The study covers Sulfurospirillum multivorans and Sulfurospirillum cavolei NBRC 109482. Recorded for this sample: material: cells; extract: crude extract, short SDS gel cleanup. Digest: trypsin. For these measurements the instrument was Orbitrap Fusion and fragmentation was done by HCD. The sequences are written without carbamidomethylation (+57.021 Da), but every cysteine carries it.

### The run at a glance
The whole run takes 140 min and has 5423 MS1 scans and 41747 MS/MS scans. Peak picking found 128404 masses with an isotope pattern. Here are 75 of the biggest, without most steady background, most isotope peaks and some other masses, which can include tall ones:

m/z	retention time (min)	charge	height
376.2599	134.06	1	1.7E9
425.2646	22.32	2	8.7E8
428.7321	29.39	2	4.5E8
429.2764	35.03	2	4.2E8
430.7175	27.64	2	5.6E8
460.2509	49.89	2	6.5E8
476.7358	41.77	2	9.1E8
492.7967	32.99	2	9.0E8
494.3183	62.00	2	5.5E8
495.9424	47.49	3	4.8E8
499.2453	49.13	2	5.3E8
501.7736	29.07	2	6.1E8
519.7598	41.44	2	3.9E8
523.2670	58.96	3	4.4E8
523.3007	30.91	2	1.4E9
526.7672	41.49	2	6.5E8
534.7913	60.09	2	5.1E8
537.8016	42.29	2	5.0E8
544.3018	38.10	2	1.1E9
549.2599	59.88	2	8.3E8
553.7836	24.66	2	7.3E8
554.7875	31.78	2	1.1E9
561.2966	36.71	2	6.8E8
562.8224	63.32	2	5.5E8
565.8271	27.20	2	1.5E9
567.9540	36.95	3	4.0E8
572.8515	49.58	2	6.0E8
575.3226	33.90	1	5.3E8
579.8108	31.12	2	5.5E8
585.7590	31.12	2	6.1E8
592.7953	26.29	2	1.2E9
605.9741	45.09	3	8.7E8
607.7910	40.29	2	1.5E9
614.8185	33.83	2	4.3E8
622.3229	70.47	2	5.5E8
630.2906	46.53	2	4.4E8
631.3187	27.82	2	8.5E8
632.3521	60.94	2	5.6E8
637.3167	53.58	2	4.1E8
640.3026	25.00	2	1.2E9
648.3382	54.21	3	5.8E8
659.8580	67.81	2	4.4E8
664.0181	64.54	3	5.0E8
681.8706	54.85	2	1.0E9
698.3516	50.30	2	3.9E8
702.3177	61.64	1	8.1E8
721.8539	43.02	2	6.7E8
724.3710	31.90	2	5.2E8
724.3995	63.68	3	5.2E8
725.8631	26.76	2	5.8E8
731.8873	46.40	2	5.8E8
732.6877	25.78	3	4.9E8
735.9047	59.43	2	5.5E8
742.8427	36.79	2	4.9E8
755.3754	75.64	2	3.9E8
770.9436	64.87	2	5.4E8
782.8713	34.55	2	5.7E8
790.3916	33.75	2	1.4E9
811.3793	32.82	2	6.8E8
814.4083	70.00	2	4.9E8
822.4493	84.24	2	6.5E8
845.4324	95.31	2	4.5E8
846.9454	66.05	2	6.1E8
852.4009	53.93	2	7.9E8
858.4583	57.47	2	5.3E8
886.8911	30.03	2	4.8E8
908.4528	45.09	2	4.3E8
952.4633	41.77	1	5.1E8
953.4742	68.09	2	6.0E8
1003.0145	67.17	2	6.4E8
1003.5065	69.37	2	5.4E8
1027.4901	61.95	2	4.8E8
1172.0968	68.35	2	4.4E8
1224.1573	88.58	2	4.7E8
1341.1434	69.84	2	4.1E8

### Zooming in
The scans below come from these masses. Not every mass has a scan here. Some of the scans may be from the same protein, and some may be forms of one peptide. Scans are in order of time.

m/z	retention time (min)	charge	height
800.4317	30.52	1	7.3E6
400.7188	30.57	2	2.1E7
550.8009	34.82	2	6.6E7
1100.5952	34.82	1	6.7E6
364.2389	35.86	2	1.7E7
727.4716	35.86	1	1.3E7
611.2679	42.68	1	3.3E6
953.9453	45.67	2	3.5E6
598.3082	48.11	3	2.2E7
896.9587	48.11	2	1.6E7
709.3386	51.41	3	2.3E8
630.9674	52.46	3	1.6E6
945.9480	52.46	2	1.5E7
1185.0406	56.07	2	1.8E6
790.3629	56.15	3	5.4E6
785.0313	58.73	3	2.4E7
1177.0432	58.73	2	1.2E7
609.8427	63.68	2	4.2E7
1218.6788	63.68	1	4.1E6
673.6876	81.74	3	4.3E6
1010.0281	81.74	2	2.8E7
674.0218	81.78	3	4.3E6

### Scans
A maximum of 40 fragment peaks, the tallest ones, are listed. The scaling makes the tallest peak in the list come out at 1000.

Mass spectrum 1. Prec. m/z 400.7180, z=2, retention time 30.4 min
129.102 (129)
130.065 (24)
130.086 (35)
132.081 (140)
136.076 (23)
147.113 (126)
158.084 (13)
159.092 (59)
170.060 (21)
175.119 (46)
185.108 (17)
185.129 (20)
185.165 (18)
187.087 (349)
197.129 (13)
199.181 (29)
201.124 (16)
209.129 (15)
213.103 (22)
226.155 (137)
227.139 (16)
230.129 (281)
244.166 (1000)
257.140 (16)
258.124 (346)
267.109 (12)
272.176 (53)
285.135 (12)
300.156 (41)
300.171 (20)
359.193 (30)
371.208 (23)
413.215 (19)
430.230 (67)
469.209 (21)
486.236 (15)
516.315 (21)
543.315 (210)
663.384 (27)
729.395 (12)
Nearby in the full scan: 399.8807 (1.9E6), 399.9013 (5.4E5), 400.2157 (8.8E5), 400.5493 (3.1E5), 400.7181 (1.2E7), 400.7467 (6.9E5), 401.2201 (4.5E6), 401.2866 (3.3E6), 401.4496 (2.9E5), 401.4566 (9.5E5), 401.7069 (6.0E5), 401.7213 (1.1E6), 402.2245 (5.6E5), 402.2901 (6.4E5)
Peptide call: AWIADPK
Match probability: 0.99
Source protein: Aconitate hydratase B (acnB, A0AA86AM91)
Assigned peaks: {"244.166": "y2", "258.124": "b2", "230.129": "a2", "543.315": "y5", "226.155": "y2-H2O", "129.102": "y1-H2O", "147.113": "y1", "430.230": "y4", "159.092": "immonium W", "272.176": "internal-WI-CO", "300.156": "internal-IAD", "130.086": "y1-NH3", "359.193": "y3", "371.208": "b3", "185.129": "internal-IA", "300.171": "internal-WI", "227.139": "y2-NH3", "486.236": "internal-WIAD", "729.395": "y6"}

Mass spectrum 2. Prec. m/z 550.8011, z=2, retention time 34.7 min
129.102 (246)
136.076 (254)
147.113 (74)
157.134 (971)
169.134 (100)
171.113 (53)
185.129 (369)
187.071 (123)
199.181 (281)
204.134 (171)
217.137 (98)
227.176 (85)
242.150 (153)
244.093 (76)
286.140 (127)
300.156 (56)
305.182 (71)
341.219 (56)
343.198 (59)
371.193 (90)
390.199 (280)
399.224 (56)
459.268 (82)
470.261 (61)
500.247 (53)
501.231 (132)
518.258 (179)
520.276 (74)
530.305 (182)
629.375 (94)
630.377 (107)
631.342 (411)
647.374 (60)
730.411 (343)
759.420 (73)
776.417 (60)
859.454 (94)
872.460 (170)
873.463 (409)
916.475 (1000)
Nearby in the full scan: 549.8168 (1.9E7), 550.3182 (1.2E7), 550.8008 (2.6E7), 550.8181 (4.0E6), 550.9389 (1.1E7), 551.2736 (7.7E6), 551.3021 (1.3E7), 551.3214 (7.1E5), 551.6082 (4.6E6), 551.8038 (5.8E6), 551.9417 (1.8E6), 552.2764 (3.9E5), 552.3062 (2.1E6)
Peptide call: ALGEVLQGEGK
Match probability: 0.99
Source protein: Aconitate hydratase B (acnB, A0AA86AM91)
Assigned peaks: {"916.475": "y9", "157.134": "a2", "631.342": "y6", "185.129": "b2", "730.411": "y7", "390.199": "y4", "129.102": "y1-H2O", "518.258": "y5", "204.134": "y2", "242.150": "b3", "501.231": "y5-NH3", "286.140": "internal-GEV", "187.071": "internal-GE", "859.454": "y8", "371.193": "b4", "244.093": "internal-GEG", "147.113": "y1", "470.261": "b5", "343.198": "a4", "300.156": "internal-LGE", "341.219": "internal-VLQ", "399.224": "internal-LGEV", "500.247": "y5-H2O", "171.113": "internal-LG"}

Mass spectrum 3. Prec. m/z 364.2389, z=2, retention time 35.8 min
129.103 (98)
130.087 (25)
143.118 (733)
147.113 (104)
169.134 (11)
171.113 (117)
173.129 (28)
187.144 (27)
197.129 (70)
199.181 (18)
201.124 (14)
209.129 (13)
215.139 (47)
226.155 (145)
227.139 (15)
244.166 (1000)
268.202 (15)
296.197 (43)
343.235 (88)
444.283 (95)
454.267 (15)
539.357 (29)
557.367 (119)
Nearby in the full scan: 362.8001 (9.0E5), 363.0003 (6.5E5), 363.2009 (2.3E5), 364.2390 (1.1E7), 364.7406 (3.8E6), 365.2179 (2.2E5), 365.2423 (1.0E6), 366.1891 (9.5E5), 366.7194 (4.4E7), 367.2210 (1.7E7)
Peptide call: GLLTVPK
Match probability: 0.99
Source protein: Aconitate hydratase B (acnB, A0AA86AM91)
Assigned peaks: {"244.166": "y2", "143.118": "a2", "226.155": "y2-H2O", "557.367": "y5", "171.113": "b2", "147.113": "y1", "129.103": "y1-H2O", "444.283": "y4", "343.235": "y3", "197.129": "internal-VP", "215.139": "internal-LT", "539.357": "y5-H2O", "173.129": "internal-TV-CO", "187.144": "internal-LT-CO", "130.087": "y1-NH3", "227.139": "y2-NH3", "201.124": "internal-TV", "169.134": "internal-VP-CO"}

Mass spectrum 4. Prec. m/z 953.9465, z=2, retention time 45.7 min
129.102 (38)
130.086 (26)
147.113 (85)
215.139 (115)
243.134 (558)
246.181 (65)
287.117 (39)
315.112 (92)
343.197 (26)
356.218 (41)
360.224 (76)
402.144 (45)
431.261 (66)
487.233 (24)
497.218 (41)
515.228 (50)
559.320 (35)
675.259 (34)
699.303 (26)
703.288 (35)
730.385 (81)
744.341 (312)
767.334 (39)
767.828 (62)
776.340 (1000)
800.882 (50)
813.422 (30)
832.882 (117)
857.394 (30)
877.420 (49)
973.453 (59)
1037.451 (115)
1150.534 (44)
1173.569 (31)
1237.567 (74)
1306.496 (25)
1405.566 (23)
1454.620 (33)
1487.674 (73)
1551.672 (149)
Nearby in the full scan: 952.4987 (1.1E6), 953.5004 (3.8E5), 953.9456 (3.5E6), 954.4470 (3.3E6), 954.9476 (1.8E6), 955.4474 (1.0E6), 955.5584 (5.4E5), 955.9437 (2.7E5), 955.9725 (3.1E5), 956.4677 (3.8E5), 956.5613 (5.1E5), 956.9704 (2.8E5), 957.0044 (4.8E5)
Peptide call: IEIPGCSLCM(+15.99)GNQANVK
Match probability: 0.99
Source protein: Aconitate hydratase B (acnB, A0AA86AM91)
Assigned peaks: {"776.340": "y14++", "243.134": "b2", "744.341": "y14-CH4SO++", "1551.672": "y14", "832.882": "y15++", "1037.451": "y9", "215.139": "a2", "315.112": "internal-PGC", "147.113": "y1", "730.385": "y7", "360.224": "y3", "1237.567": "y11", "1487.674": "y14-CH4SO", "431.261": "y4", "246.181": "y2", "767.828": "y14-NH3++", "973.453": "y9-CH4SO", "800.882": "y15-CH4SO++", "515.228": "internal-PGCSL", "877.420": "y8", "402.144": "internal-PGCS", "1150.534": "y10", "356.218": "b3", "767.334": "y14-H2O++", "129.102": "y1-H2O", "559.320": "y5", "675.259": "internal-PGCSLC", "1454.620": "y13", "1173.569": "y11-CH4SO", "813.422": "y8-CH4SO", "130.086": "y1-NH3", "343.197": "y3-NH3", "699.303": "y12++"}

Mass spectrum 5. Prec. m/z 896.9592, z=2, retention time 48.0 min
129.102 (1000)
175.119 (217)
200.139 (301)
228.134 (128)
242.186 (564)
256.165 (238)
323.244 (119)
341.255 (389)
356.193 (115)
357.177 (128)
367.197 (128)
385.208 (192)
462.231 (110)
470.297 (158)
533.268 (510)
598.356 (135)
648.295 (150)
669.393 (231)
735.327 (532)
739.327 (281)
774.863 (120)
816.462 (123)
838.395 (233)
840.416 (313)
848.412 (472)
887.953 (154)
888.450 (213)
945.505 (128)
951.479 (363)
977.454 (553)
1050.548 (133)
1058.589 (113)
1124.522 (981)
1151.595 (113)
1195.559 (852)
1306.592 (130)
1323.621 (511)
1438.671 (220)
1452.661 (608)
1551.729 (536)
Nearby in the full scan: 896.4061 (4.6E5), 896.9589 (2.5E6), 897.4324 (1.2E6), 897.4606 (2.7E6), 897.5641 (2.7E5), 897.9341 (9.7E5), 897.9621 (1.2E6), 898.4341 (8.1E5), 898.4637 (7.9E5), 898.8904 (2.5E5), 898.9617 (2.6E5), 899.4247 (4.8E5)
Peptide call: LKVEQAFELSDASAER
Match probability: 0.99
Source protein: Aconitate hydratase B (acnB, A0AA86AM91)
Assigned peaks: {"1124.522": "y10", "1195.559": "y11", "1452.661": "y13", "242.186": "b2", "977.454": "y9", "1551.729": "y14", "735.327": "y7", "1323.621": "y12", "533.268": "y5", "848.412": "y8", "341.255": "b3", "840.416": "y15++", "669.393": "b6", "175.119": "y1", "888.450": "parent-NH3++", "470.297": "b4", "887.953": "parent-H2O++", "648.295": "y6", "598.356": "b5", "1306.592": "y12-NH3", "357.177": "internal-VEQ", "945.505": "b8", "816.462": "b7", "323.244": "b3-H2O", "1058.589": "b9", "462.231": "y4"}

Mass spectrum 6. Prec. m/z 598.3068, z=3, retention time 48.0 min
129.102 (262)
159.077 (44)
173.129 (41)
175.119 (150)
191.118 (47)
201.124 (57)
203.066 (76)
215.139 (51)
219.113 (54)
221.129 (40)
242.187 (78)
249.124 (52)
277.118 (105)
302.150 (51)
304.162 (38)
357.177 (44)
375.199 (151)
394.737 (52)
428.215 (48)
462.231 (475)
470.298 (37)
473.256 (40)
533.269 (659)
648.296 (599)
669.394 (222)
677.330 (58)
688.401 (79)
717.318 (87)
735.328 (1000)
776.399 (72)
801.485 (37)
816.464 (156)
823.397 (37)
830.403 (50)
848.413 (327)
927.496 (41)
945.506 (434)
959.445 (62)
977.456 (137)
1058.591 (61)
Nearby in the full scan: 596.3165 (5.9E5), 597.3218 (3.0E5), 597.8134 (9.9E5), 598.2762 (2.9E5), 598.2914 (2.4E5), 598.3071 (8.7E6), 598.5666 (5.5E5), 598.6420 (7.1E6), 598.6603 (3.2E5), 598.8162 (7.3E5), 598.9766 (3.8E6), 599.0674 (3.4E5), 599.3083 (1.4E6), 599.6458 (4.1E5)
Same neutral mass as scan 5, in a different charge state and at about the same time. The peaks in common include scan 5's b9, y1, y4, y5, y6, y7, y8 and y9.
Peptide call: LKVEQAFELSDASAER
Match probability: 0.98
Source protein: Aconitate hydratase B (acnB, A0AA86AM91)
Assigned peaks: {"735.328": "y7", "533.269": "y5", "648.296": "y6", "462.231": "y4", "945.506": "b8", "848.413": "y8", "669.394": "b6", "816.464": "b7", "375.199": "y3", "175.119": "y1", "977.456": "y9", "277.118": "internal-FE", "717.318": "y7-H2O", "242.187": "b2", "203.066": "internal-SD", "959.445": "y9-H2O", "1058.591": "b9", "201.124": "internal-LS", "219.113": "internal-AF", "249.124": "internal-FE-CO", "830.403": "y8-H2O", "428.215": "internal-VEQA", "191.118": "internal-AF-CO", "357.177": "internal-VEQ", "159.077": "internal-AS", "927.496": "b8-H2O", "173.129": "internal-LS-CO", "473.256": "b8++", "304.162": "y2", "470.298": "b4"}

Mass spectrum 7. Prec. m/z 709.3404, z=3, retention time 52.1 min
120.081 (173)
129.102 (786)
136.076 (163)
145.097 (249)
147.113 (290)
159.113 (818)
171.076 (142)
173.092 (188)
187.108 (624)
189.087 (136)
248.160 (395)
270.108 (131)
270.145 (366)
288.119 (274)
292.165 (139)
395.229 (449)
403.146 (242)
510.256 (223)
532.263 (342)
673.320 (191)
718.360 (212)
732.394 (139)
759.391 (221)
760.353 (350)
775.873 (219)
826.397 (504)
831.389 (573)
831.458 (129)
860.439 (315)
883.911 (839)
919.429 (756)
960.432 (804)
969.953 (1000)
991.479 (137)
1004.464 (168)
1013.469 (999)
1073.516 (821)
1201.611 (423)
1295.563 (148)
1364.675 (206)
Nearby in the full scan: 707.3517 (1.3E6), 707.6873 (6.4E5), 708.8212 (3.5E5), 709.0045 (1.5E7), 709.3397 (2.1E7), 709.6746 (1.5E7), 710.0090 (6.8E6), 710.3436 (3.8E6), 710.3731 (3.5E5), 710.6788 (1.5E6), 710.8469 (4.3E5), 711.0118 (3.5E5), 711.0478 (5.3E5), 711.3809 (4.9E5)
Peptide call: VSTADTDAYKIEASYDFTK picked at isotope +1
Match probability: 0.90
Source protein: Outer membrane porin (SMUL_0627, A0AA86ALN7)
Assigned peaks: {"969.953": "y17++", "1013.469": "y18++", "883.911": "y15++", "1073.516": "y9", "159.113": "a2", "960.432": "y8", "129.102": "y1-H2O", "919.429": "y16++", "187.108": "b2", "831.389": "y7", "826.397": "y14++", "395.229": "y3", "1201.611": "y10", "248.160": "y2", "270.145": "b3-H2O", "760.353": "y6", "147.113": "y1", "288.119": "internal-TAD", "145.097": "internal-TA-CO", "403.146": "internal-ADTD", "510.256": "y4", "775.873": "y13++", "718.360": "y12++", "1364.675": "y11", "673.320": "y5", "173.092": "internal-TA", "120.081": "immonium F", "1004.464": "y18-H2O++", "136.076": "immonium Y", "171.076": "internal-ST-H2O", "292.165": "internal-YK", "189.087": "internal-ST", "270.108": "internal-TAD-H2O"}

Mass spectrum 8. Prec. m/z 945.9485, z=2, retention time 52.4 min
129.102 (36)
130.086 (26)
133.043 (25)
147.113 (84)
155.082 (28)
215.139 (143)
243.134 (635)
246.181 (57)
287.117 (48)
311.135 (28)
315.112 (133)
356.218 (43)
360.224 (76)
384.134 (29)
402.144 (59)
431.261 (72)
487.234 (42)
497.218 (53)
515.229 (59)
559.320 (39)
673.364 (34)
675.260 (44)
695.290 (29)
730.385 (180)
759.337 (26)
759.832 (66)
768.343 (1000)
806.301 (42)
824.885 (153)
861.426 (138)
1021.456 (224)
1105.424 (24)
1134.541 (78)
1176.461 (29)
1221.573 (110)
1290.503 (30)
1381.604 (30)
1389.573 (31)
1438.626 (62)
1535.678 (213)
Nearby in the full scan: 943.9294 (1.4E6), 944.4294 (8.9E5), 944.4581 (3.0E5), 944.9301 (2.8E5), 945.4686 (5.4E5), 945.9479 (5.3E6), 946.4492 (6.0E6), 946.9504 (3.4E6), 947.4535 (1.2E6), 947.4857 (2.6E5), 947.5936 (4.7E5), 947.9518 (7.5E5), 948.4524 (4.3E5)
Against scan 4, the neutral mass is about 16.00 Da lighter. Shared peaks include scan 4's b2, b3, y1, y2, y3, y4, y5 and y7. Shifted by that mass: that scan's y8 to 861.426, y9 to 1021.456, y10 to 1134.541, y11 to 1221.573, y13 to 1438.626.
Peptide call: IEIPGCSLCMGNQANVK
Match probability: 0.99
Source protein: Aconitate hydratase B (acnB, A0AA86AM91)
Assigned peaks: {"768.343": "y14++", "243.134": "b2", "1021.456": "y9", "1535.678": "y14", "730.385": "y7", "824.885": "y15++", "215.139": "a2", "861.426": "y8", "315.112": "internal-PGC", "1221.573": "y11", "147.113": "y1", "1134.541": "y10", "360.224": "y3", "431.261": "y4", "759.832": "y14-NH3++", "1438.626": "y13", "515.229": "internal-PGCSL", "402.144": "internal-PGCS", "246.181": "y2", "675.260": "internal-PGCSLC", "356.218": "b3", "559.320": "y5", "129.102": "y1-H2O", "673.364": "y6", "1381.604": "y12", "155.082": "internal-PG", "759.337": "y14-H2O++", "130.086": "y1-NH3", "133.043": "immonium C(cam)"}

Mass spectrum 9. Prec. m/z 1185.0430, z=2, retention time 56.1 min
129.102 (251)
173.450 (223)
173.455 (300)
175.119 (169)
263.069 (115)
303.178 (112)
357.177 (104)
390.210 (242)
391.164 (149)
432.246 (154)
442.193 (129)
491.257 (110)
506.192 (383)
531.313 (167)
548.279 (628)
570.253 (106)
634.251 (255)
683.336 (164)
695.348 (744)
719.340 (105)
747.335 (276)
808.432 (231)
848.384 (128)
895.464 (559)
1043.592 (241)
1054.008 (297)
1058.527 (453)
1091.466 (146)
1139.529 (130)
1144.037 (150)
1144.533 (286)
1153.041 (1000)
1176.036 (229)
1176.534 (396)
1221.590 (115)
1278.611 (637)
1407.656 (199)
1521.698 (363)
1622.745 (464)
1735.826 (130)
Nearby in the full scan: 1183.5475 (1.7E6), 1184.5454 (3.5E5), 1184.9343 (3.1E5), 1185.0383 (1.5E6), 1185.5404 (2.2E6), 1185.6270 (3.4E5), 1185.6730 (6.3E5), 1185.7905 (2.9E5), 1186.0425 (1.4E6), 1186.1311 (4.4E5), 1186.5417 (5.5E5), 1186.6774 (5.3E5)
Peptide call: M(+15.99)DKDQLTNEGYYSIFGTSGAR
Match probability: 0.99
Source protein: Aconitate hydratase B (acnB, A0AA86AM91)
Assigned peaks: {"1153.041": "parent-CH4SO++", "695.348": "y7", "1278.611": "y12", "548.279": "y6", "895.464": "y9", "1622.745": "y15", "1058.527": "y10", "1176.534": "parent-NH3++", "506.192": "b4", "1521.698": "y14", "1054.008": "y19++", "747.335": "b6", "634.251": "b5", "390.210": "y4", "808.432": "y8", "1176.036": "parent-H2O++", "1407.656": "y13", "175.119": "y1", "683.336": "b6-CH4SO", "391.164": "b3", "1091.466": "b9", "1735.826": "y16", "442.193": "b4-CH4SO", "848.384": "b7", "263.069": "b2", "1221.590": "y11", "303.178": "y3", "491.257": "y5", "570.253": "b5-CH4SO", "719.340": "a6", "357.177": "internal-DQL"}

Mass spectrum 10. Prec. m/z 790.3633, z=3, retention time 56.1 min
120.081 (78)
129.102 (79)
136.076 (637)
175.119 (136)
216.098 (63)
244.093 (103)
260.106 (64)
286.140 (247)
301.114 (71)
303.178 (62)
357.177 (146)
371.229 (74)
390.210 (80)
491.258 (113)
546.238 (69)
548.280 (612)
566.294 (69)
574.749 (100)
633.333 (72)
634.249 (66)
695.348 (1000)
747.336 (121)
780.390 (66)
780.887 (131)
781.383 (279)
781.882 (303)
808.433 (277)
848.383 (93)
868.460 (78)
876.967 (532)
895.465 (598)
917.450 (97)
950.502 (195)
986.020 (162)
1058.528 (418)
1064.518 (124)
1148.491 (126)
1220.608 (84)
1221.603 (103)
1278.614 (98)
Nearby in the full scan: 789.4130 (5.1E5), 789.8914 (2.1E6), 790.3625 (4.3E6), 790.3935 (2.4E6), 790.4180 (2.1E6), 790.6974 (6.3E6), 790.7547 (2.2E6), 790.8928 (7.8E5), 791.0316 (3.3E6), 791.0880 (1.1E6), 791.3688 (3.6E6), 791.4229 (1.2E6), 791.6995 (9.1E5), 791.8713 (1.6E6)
The same neutral mass as scan 9, at another charge and at about the same time. Recurring here: that scan's y4, y5, y6, y7, y8, y9, y10 and y12.
Peptide call: M(+15.99)DKDQLTNEGYYSIFGTSGAR
Match probability: 0.99
Source protein: Aconitate hydratase B (acnB, A0AA86AM91)
Assigned peaks: {"695.348": "y7", "136.076": "immonium Y", "548.280": "y6", "895.465": "y9", "1058.528": "y10", "808.433": "y8", "357.177": "internal-DQL", "175.119": "y1", "1148.491": "b10", "747.336": "b6", "491.258": "y5", "244.093": "internal-DQ", "574.749": "b10++", "1278.614": "y12", "848.383": "b7", "390.210": "y4", "120.081": "immonium F", "301.114": "internal-NEG", "546.238": "b9++", "634.249": "b5", "216.098": "internal-TN", "303.178": "y3"}

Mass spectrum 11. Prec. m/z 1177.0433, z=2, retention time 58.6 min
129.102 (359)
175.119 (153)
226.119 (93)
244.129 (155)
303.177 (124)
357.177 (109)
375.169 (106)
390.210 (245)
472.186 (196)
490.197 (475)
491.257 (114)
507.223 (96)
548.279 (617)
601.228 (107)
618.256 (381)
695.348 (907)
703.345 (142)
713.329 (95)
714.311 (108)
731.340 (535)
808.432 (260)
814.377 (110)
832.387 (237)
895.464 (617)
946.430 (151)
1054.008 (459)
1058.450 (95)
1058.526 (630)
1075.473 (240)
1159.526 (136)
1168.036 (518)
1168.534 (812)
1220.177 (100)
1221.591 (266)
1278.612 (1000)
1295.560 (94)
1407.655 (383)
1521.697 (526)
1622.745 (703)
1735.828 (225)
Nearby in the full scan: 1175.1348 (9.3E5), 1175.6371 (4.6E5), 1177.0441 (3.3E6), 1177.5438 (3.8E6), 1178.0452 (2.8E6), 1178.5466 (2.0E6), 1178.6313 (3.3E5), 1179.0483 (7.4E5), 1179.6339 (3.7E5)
Relative to scan 10, the neutral mass is about 16.00 Da lighter. The peaks in common include that scan's y4, y5, y6, y7, y8, y9, y10 and y12. Moved by the same mass: that scan's b5 to 618.256, b6 to 731.340, b7 to 832.387.
Peptide call: MDKDQLTNEGYYSIFGTSGAR
Match probability: 0.99
Source protein: Aconitate hydratase B (acnB, A0AA86AM91)
Assigned peaks: {"1278.612": "y12", "695.348": "y7", "1168.534": "parent-NH3++", "1622.745": "y15", "1058.526": "y10", "895.464": "y9", "548.279": "y6", "731.340": "b6", "1521.697": "y14", "1168.036": "parent-H2O++", "490.197": "b4", "1054.008": "y19++", "1407.655": "y13", "618.256": "b5", "1221.591": "y11", "808.432": "y8", "390.210": "y4", "1075.473": "b9", "832.387": "b7", "1735.828": "y16", "472.186": "b4-H2O", "244.129": "internal-DK", "175.119": "y1", "946.430": "b8", "703.345": "a6", "303.177": "y3", "491.257": "y5", "814.377": "b7-H2O", "357.177": "internal-DQL", "714.311": "b6-NH3", "601.228": "b5-NH3", "375.169": "b3", "1058.450": "b9-NH3", "713.329": "b6-H2O", "1295.560": "b11"}

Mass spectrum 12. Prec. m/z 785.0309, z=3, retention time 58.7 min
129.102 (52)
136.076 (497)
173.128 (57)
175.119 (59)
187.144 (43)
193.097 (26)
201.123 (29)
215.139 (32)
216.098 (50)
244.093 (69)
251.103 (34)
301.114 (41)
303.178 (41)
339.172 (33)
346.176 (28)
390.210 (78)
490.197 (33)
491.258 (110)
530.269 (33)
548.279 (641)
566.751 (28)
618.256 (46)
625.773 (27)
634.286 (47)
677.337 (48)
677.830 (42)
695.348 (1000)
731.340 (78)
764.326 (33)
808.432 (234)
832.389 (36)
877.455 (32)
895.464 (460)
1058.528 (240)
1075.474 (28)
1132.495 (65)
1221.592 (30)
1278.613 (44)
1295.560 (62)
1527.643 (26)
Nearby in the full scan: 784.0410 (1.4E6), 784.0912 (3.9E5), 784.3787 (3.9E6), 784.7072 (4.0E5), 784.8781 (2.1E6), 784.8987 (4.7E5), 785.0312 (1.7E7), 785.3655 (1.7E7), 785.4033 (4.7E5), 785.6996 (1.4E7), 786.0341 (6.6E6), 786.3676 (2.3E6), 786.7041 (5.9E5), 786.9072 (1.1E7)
Same neutral mass as scan 11, in a different charge state and at about the same time. Shared peaks include scan 11's y5, y6, y7, y8, y9, y10, y11 and y12.
Peptide call: MDKDQLTNEGYYSIFGTSGAR
Match probability: 0.99
Source protein: Aconitate hydratase B (acnB, A0AA86AM91)
Assigned peaks: {"695.348": "y7", "548.279": "y6", "136.076": "immonium Y", "895.464": "y9", "1058.528": "y10", "808.432": "y8", "491.258": "y5", "390.210": "y4", "731.340": "b6", "244.093": "internal-DQ", "1132.495": "b10", "1295.560": "b11", "175.119": "y1", "173.128": "internal-SI-CO", "216.098": "internal-TN", "677.337": "y7-H2O", "618.256": "b5", "1278.613": "y12", "187.144": "internal-LT-CO", "301.114": "internal-NEG", "303.178": "y3", "832.389": "b7", "251.103": "internal-YS", "530.269": "y6-H2O", "490.197": "b4", "764.326": "b13-H2O++", "339.172": "y7-H2O++", "877.455": "y9-H2O", "215.139": "internal-LT", "1221.592": "y11", "201.123": "internal-SI", "566.751": "b10++", "1075.474": "b9", "1527.643": "b13-H2O"}

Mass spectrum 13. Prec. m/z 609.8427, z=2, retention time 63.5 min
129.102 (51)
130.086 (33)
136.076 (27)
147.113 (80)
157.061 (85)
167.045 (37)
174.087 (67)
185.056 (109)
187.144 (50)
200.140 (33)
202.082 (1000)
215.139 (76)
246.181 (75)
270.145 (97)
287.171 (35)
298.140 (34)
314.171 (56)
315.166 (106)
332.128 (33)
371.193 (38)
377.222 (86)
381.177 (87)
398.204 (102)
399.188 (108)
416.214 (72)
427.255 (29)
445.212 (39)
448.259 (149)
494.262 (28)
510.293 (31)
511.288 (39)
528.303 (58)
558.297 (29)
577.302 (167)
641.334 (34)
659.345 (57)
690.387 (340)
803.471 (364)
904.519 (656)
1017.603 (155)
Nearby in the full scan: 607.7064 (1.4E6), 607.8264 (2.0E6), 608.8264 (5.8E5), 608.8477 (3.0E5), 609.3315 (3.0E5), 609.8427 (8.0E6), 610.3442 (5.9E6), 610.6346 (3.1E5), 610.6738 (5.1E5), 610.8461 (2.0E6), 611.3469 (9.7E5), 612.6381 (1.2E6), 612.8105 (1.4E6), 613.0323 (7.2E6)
Peptide call: SNITLLEAMVK
Match probability: 0.99
Source protein: Aconitate hydratase B (acnB, A0AA86AM91)
Assigned peaks: {"202.082": "b2", "904.519": "y8", "803.471": "y7", "690.387": "y6", "577.302": "y5", "1017.603": "y9", "448.259": "y4", "185.056": "b2-NH3", "399.188": "b4-NH3", "315.166": "b3", "398.204": "b4-H2O", "377.222": "y3", "147.113": "y1", "215.139": "internal-IT", "246.181": "y2", "416.214": "b4", "174.087": "a2", "314.171": "internal-LEA", "129.102": "y1-H2O", "187.144": "internal-IT-CO", "445.212": "internal-LEAM", "511.288": "b5-H2O", "287.171": "a3", "298.140": "b3-NH3", "332.128": "internal-EAM", "130.086": "y1-NH3", "427.255": "internal-LLEA"}

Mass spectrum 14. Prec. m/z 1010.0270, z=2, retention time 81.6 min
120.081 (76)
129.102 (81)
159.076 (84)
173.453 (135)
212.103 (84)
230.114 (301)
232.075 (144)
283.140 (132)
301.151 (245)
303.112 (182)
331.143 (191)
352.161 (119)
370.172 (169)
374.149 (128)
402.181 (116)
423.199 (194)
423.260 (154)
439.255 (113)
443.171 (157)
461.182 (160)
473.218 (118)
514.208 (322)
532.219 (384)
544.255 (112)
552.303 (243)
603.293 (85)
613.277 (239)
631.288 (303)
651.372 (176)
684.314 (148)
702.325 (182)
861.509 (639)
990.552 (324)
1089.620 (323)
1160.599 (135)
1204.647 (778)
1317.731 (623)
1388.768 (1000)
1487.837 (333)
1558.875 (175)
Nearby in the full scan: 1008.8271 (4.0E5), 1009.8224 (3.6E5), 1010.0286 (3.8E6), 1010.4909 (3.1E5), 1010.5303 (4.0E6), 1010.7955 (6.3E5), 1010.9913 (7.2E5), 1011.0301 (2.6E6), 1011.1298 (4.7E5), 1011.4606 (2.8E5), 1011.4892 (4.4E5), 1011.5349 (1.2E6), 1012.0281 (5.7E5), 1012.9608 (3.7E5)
Peptide call: SAAACAVALDVEPIVEYLK
Match probability: 0.99
Source protein: Aconitate hydratase B (acnB, A0AA86AM91)
Assigned peaks: {"1388.768": "y12", "1204.647": "y10", "861.509": "y7", "1317.731": "y11", "532.219": "b6", "1487.837": "y13", "990.552": "y8", "1089.620": "y9", "514.208": "b6-H2O", "631.288": "b7", "230.114": "b3", "301.151": "b4", "552.303": "y4", "613.277": "b7-H2O", "331.143": "internal-CAV", "702.325": "b8", "303.112": "internal-AAC", "651.372": "y5", "1558.875": "y14", "461.182": "b5", "443.171": "b5-H2O", "423.260": "y3", "684.314": "b8-H2O", "232.075": "internal-AC", "283.140": "b4-H2O", "374.149": "internal-AAAC", "402.181": "internal-ACAV", "439.255": "internal-VEPI", "603.293": "a7", "212.103": "b3-H2O", "159.076": "b2", "129.102": "y1-H2O"}

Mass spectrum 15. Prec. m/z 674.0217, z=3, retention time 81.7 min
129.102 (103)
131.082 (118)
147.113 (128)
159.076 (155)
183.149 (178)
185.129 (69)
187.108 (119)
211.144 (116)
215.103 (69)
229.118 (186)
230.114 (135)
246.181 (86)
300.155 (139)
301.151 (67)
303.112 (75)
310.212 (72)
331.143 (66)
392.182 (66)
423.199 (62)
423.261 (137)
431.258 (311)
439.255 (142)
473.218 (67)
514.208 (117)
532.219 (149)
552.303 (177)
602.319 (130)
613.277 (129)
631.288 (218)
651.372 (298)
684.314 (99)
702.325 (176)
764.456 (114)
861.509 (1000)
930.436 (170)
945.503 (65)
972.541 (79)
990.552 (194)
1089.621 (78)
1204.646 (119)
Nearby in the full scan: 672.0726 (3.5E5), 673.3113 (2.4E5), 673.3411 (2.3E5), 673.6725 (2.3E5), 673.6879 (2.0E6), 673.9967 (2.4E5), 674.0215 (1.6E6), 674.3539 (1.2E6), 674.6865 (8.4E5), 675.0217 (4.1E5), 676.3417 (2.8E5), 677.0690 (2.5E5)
Peptide call: SAAACAVALDVEPIVEYLK picked at isotope +1
Match probability: 0.99
Source protein: Aconitate hydratase B (acnB, A0AA86AM91)
Assigned peaks: {"861.509": "y7", "431.258": "y7++", "651.372": "y5", "631.288": "b7", "990.552": "y8", "229.118": "internal-LD", "183.149": "internal-PI-CO", "552.303": "y4", "702.325": "b8", "930.436": "b10", "159.076": "b2", "532.219": "b6", "439.255": "internal-VEPI", "300.155": "internal-ALD", "423.261": "y3", "230.114": "b3", "602.319": "internal-PIVEY", "613.277": "b7-H2O", "147.113": "y1", "187.108": "internal-DV-CO", "1204.646": "y10", "131.082": "a2", "514.208": "b6-H2O", "211.144": "internal-PI", "764.456": "y6", "129.102": "y1-H2O", "684.314": "b8-H2O", "972.541": "y8-H2O", "1089.621": "y9", "303.112": "internal-AAC", "310.212": "internal-PIV", "185.129": "internal-AL", "215.103": "internal-DV", "301.151": "b4", "392.182": "internal-VEY", "331.143": "internal-CAV"}

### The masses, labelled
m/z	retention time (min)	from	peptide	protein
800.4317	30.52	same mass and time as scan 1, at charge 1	AWIADPK	acnB
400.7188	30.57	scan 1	AWIADPK	acnB
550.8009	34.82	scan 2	ALGEVLQGEGK	acnB
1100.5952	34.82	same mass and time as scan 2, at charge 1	ALGEVLQGEGK	acnB
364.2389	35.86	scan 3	GLLTVPK	acnB
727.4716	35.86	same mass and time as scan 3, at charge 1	GLLTVPK	acnB
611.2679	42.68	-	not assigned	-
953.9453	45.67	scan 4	IEIPGCSLCM(+15.99)GNQANVK	acnB
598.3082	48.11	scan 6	LKVEQAFELSDASAER	acnB
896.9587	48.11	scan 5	LKVEQAFELSDASAER	acnB
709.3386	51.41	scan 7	VSTADTDAYKIEASYDFTK picked at isotope +1	Outer membrane porin (A0AA86ALN7)
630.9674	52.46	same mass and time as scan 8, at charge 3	IEIPGCSLCMGNQANVK	acnB
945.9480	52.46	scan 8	IEIPGCSLCMGNQANVK	acnB
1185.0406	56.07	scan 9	M(+15.99)DKDQLTNEGYYSIFGTSGAR	acnB
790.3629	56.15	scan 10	M(+15.99)DKDQLTNEGYYSIFGTSGAR	acnB
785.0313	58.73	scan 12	MDKDQLTNEGYYSIFGTSGAR	acnB
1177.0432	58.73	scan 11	MDKDQLTNEGYYSIFGTSGAR	acnB
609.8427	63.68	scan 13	SNITLLEAMVK	acnB
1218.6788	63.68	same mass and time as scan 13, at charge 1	SNITLLEAMVK	acnB
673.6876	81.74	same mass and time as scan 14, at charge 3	SAAACAVALDVEPIVEYLK	acnB
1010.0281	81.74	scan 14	SAAACAVALDVEPIVEYLK	acnB
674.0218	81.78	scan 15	SAAACAVALDVEPIVEYLK picked at isotope +1	acnB

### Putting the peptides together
- Scans 1, 2, 3, 4, 5, 6, 8, 9, 10, 11, 12, 13, 14 and 15: 8 peptides of Aconitate hydratase B (acnB, A0AA86AM91). These scans cover residues 552-558, 578-623, 641-647, 715-725 and 738-775 of its 852 residues.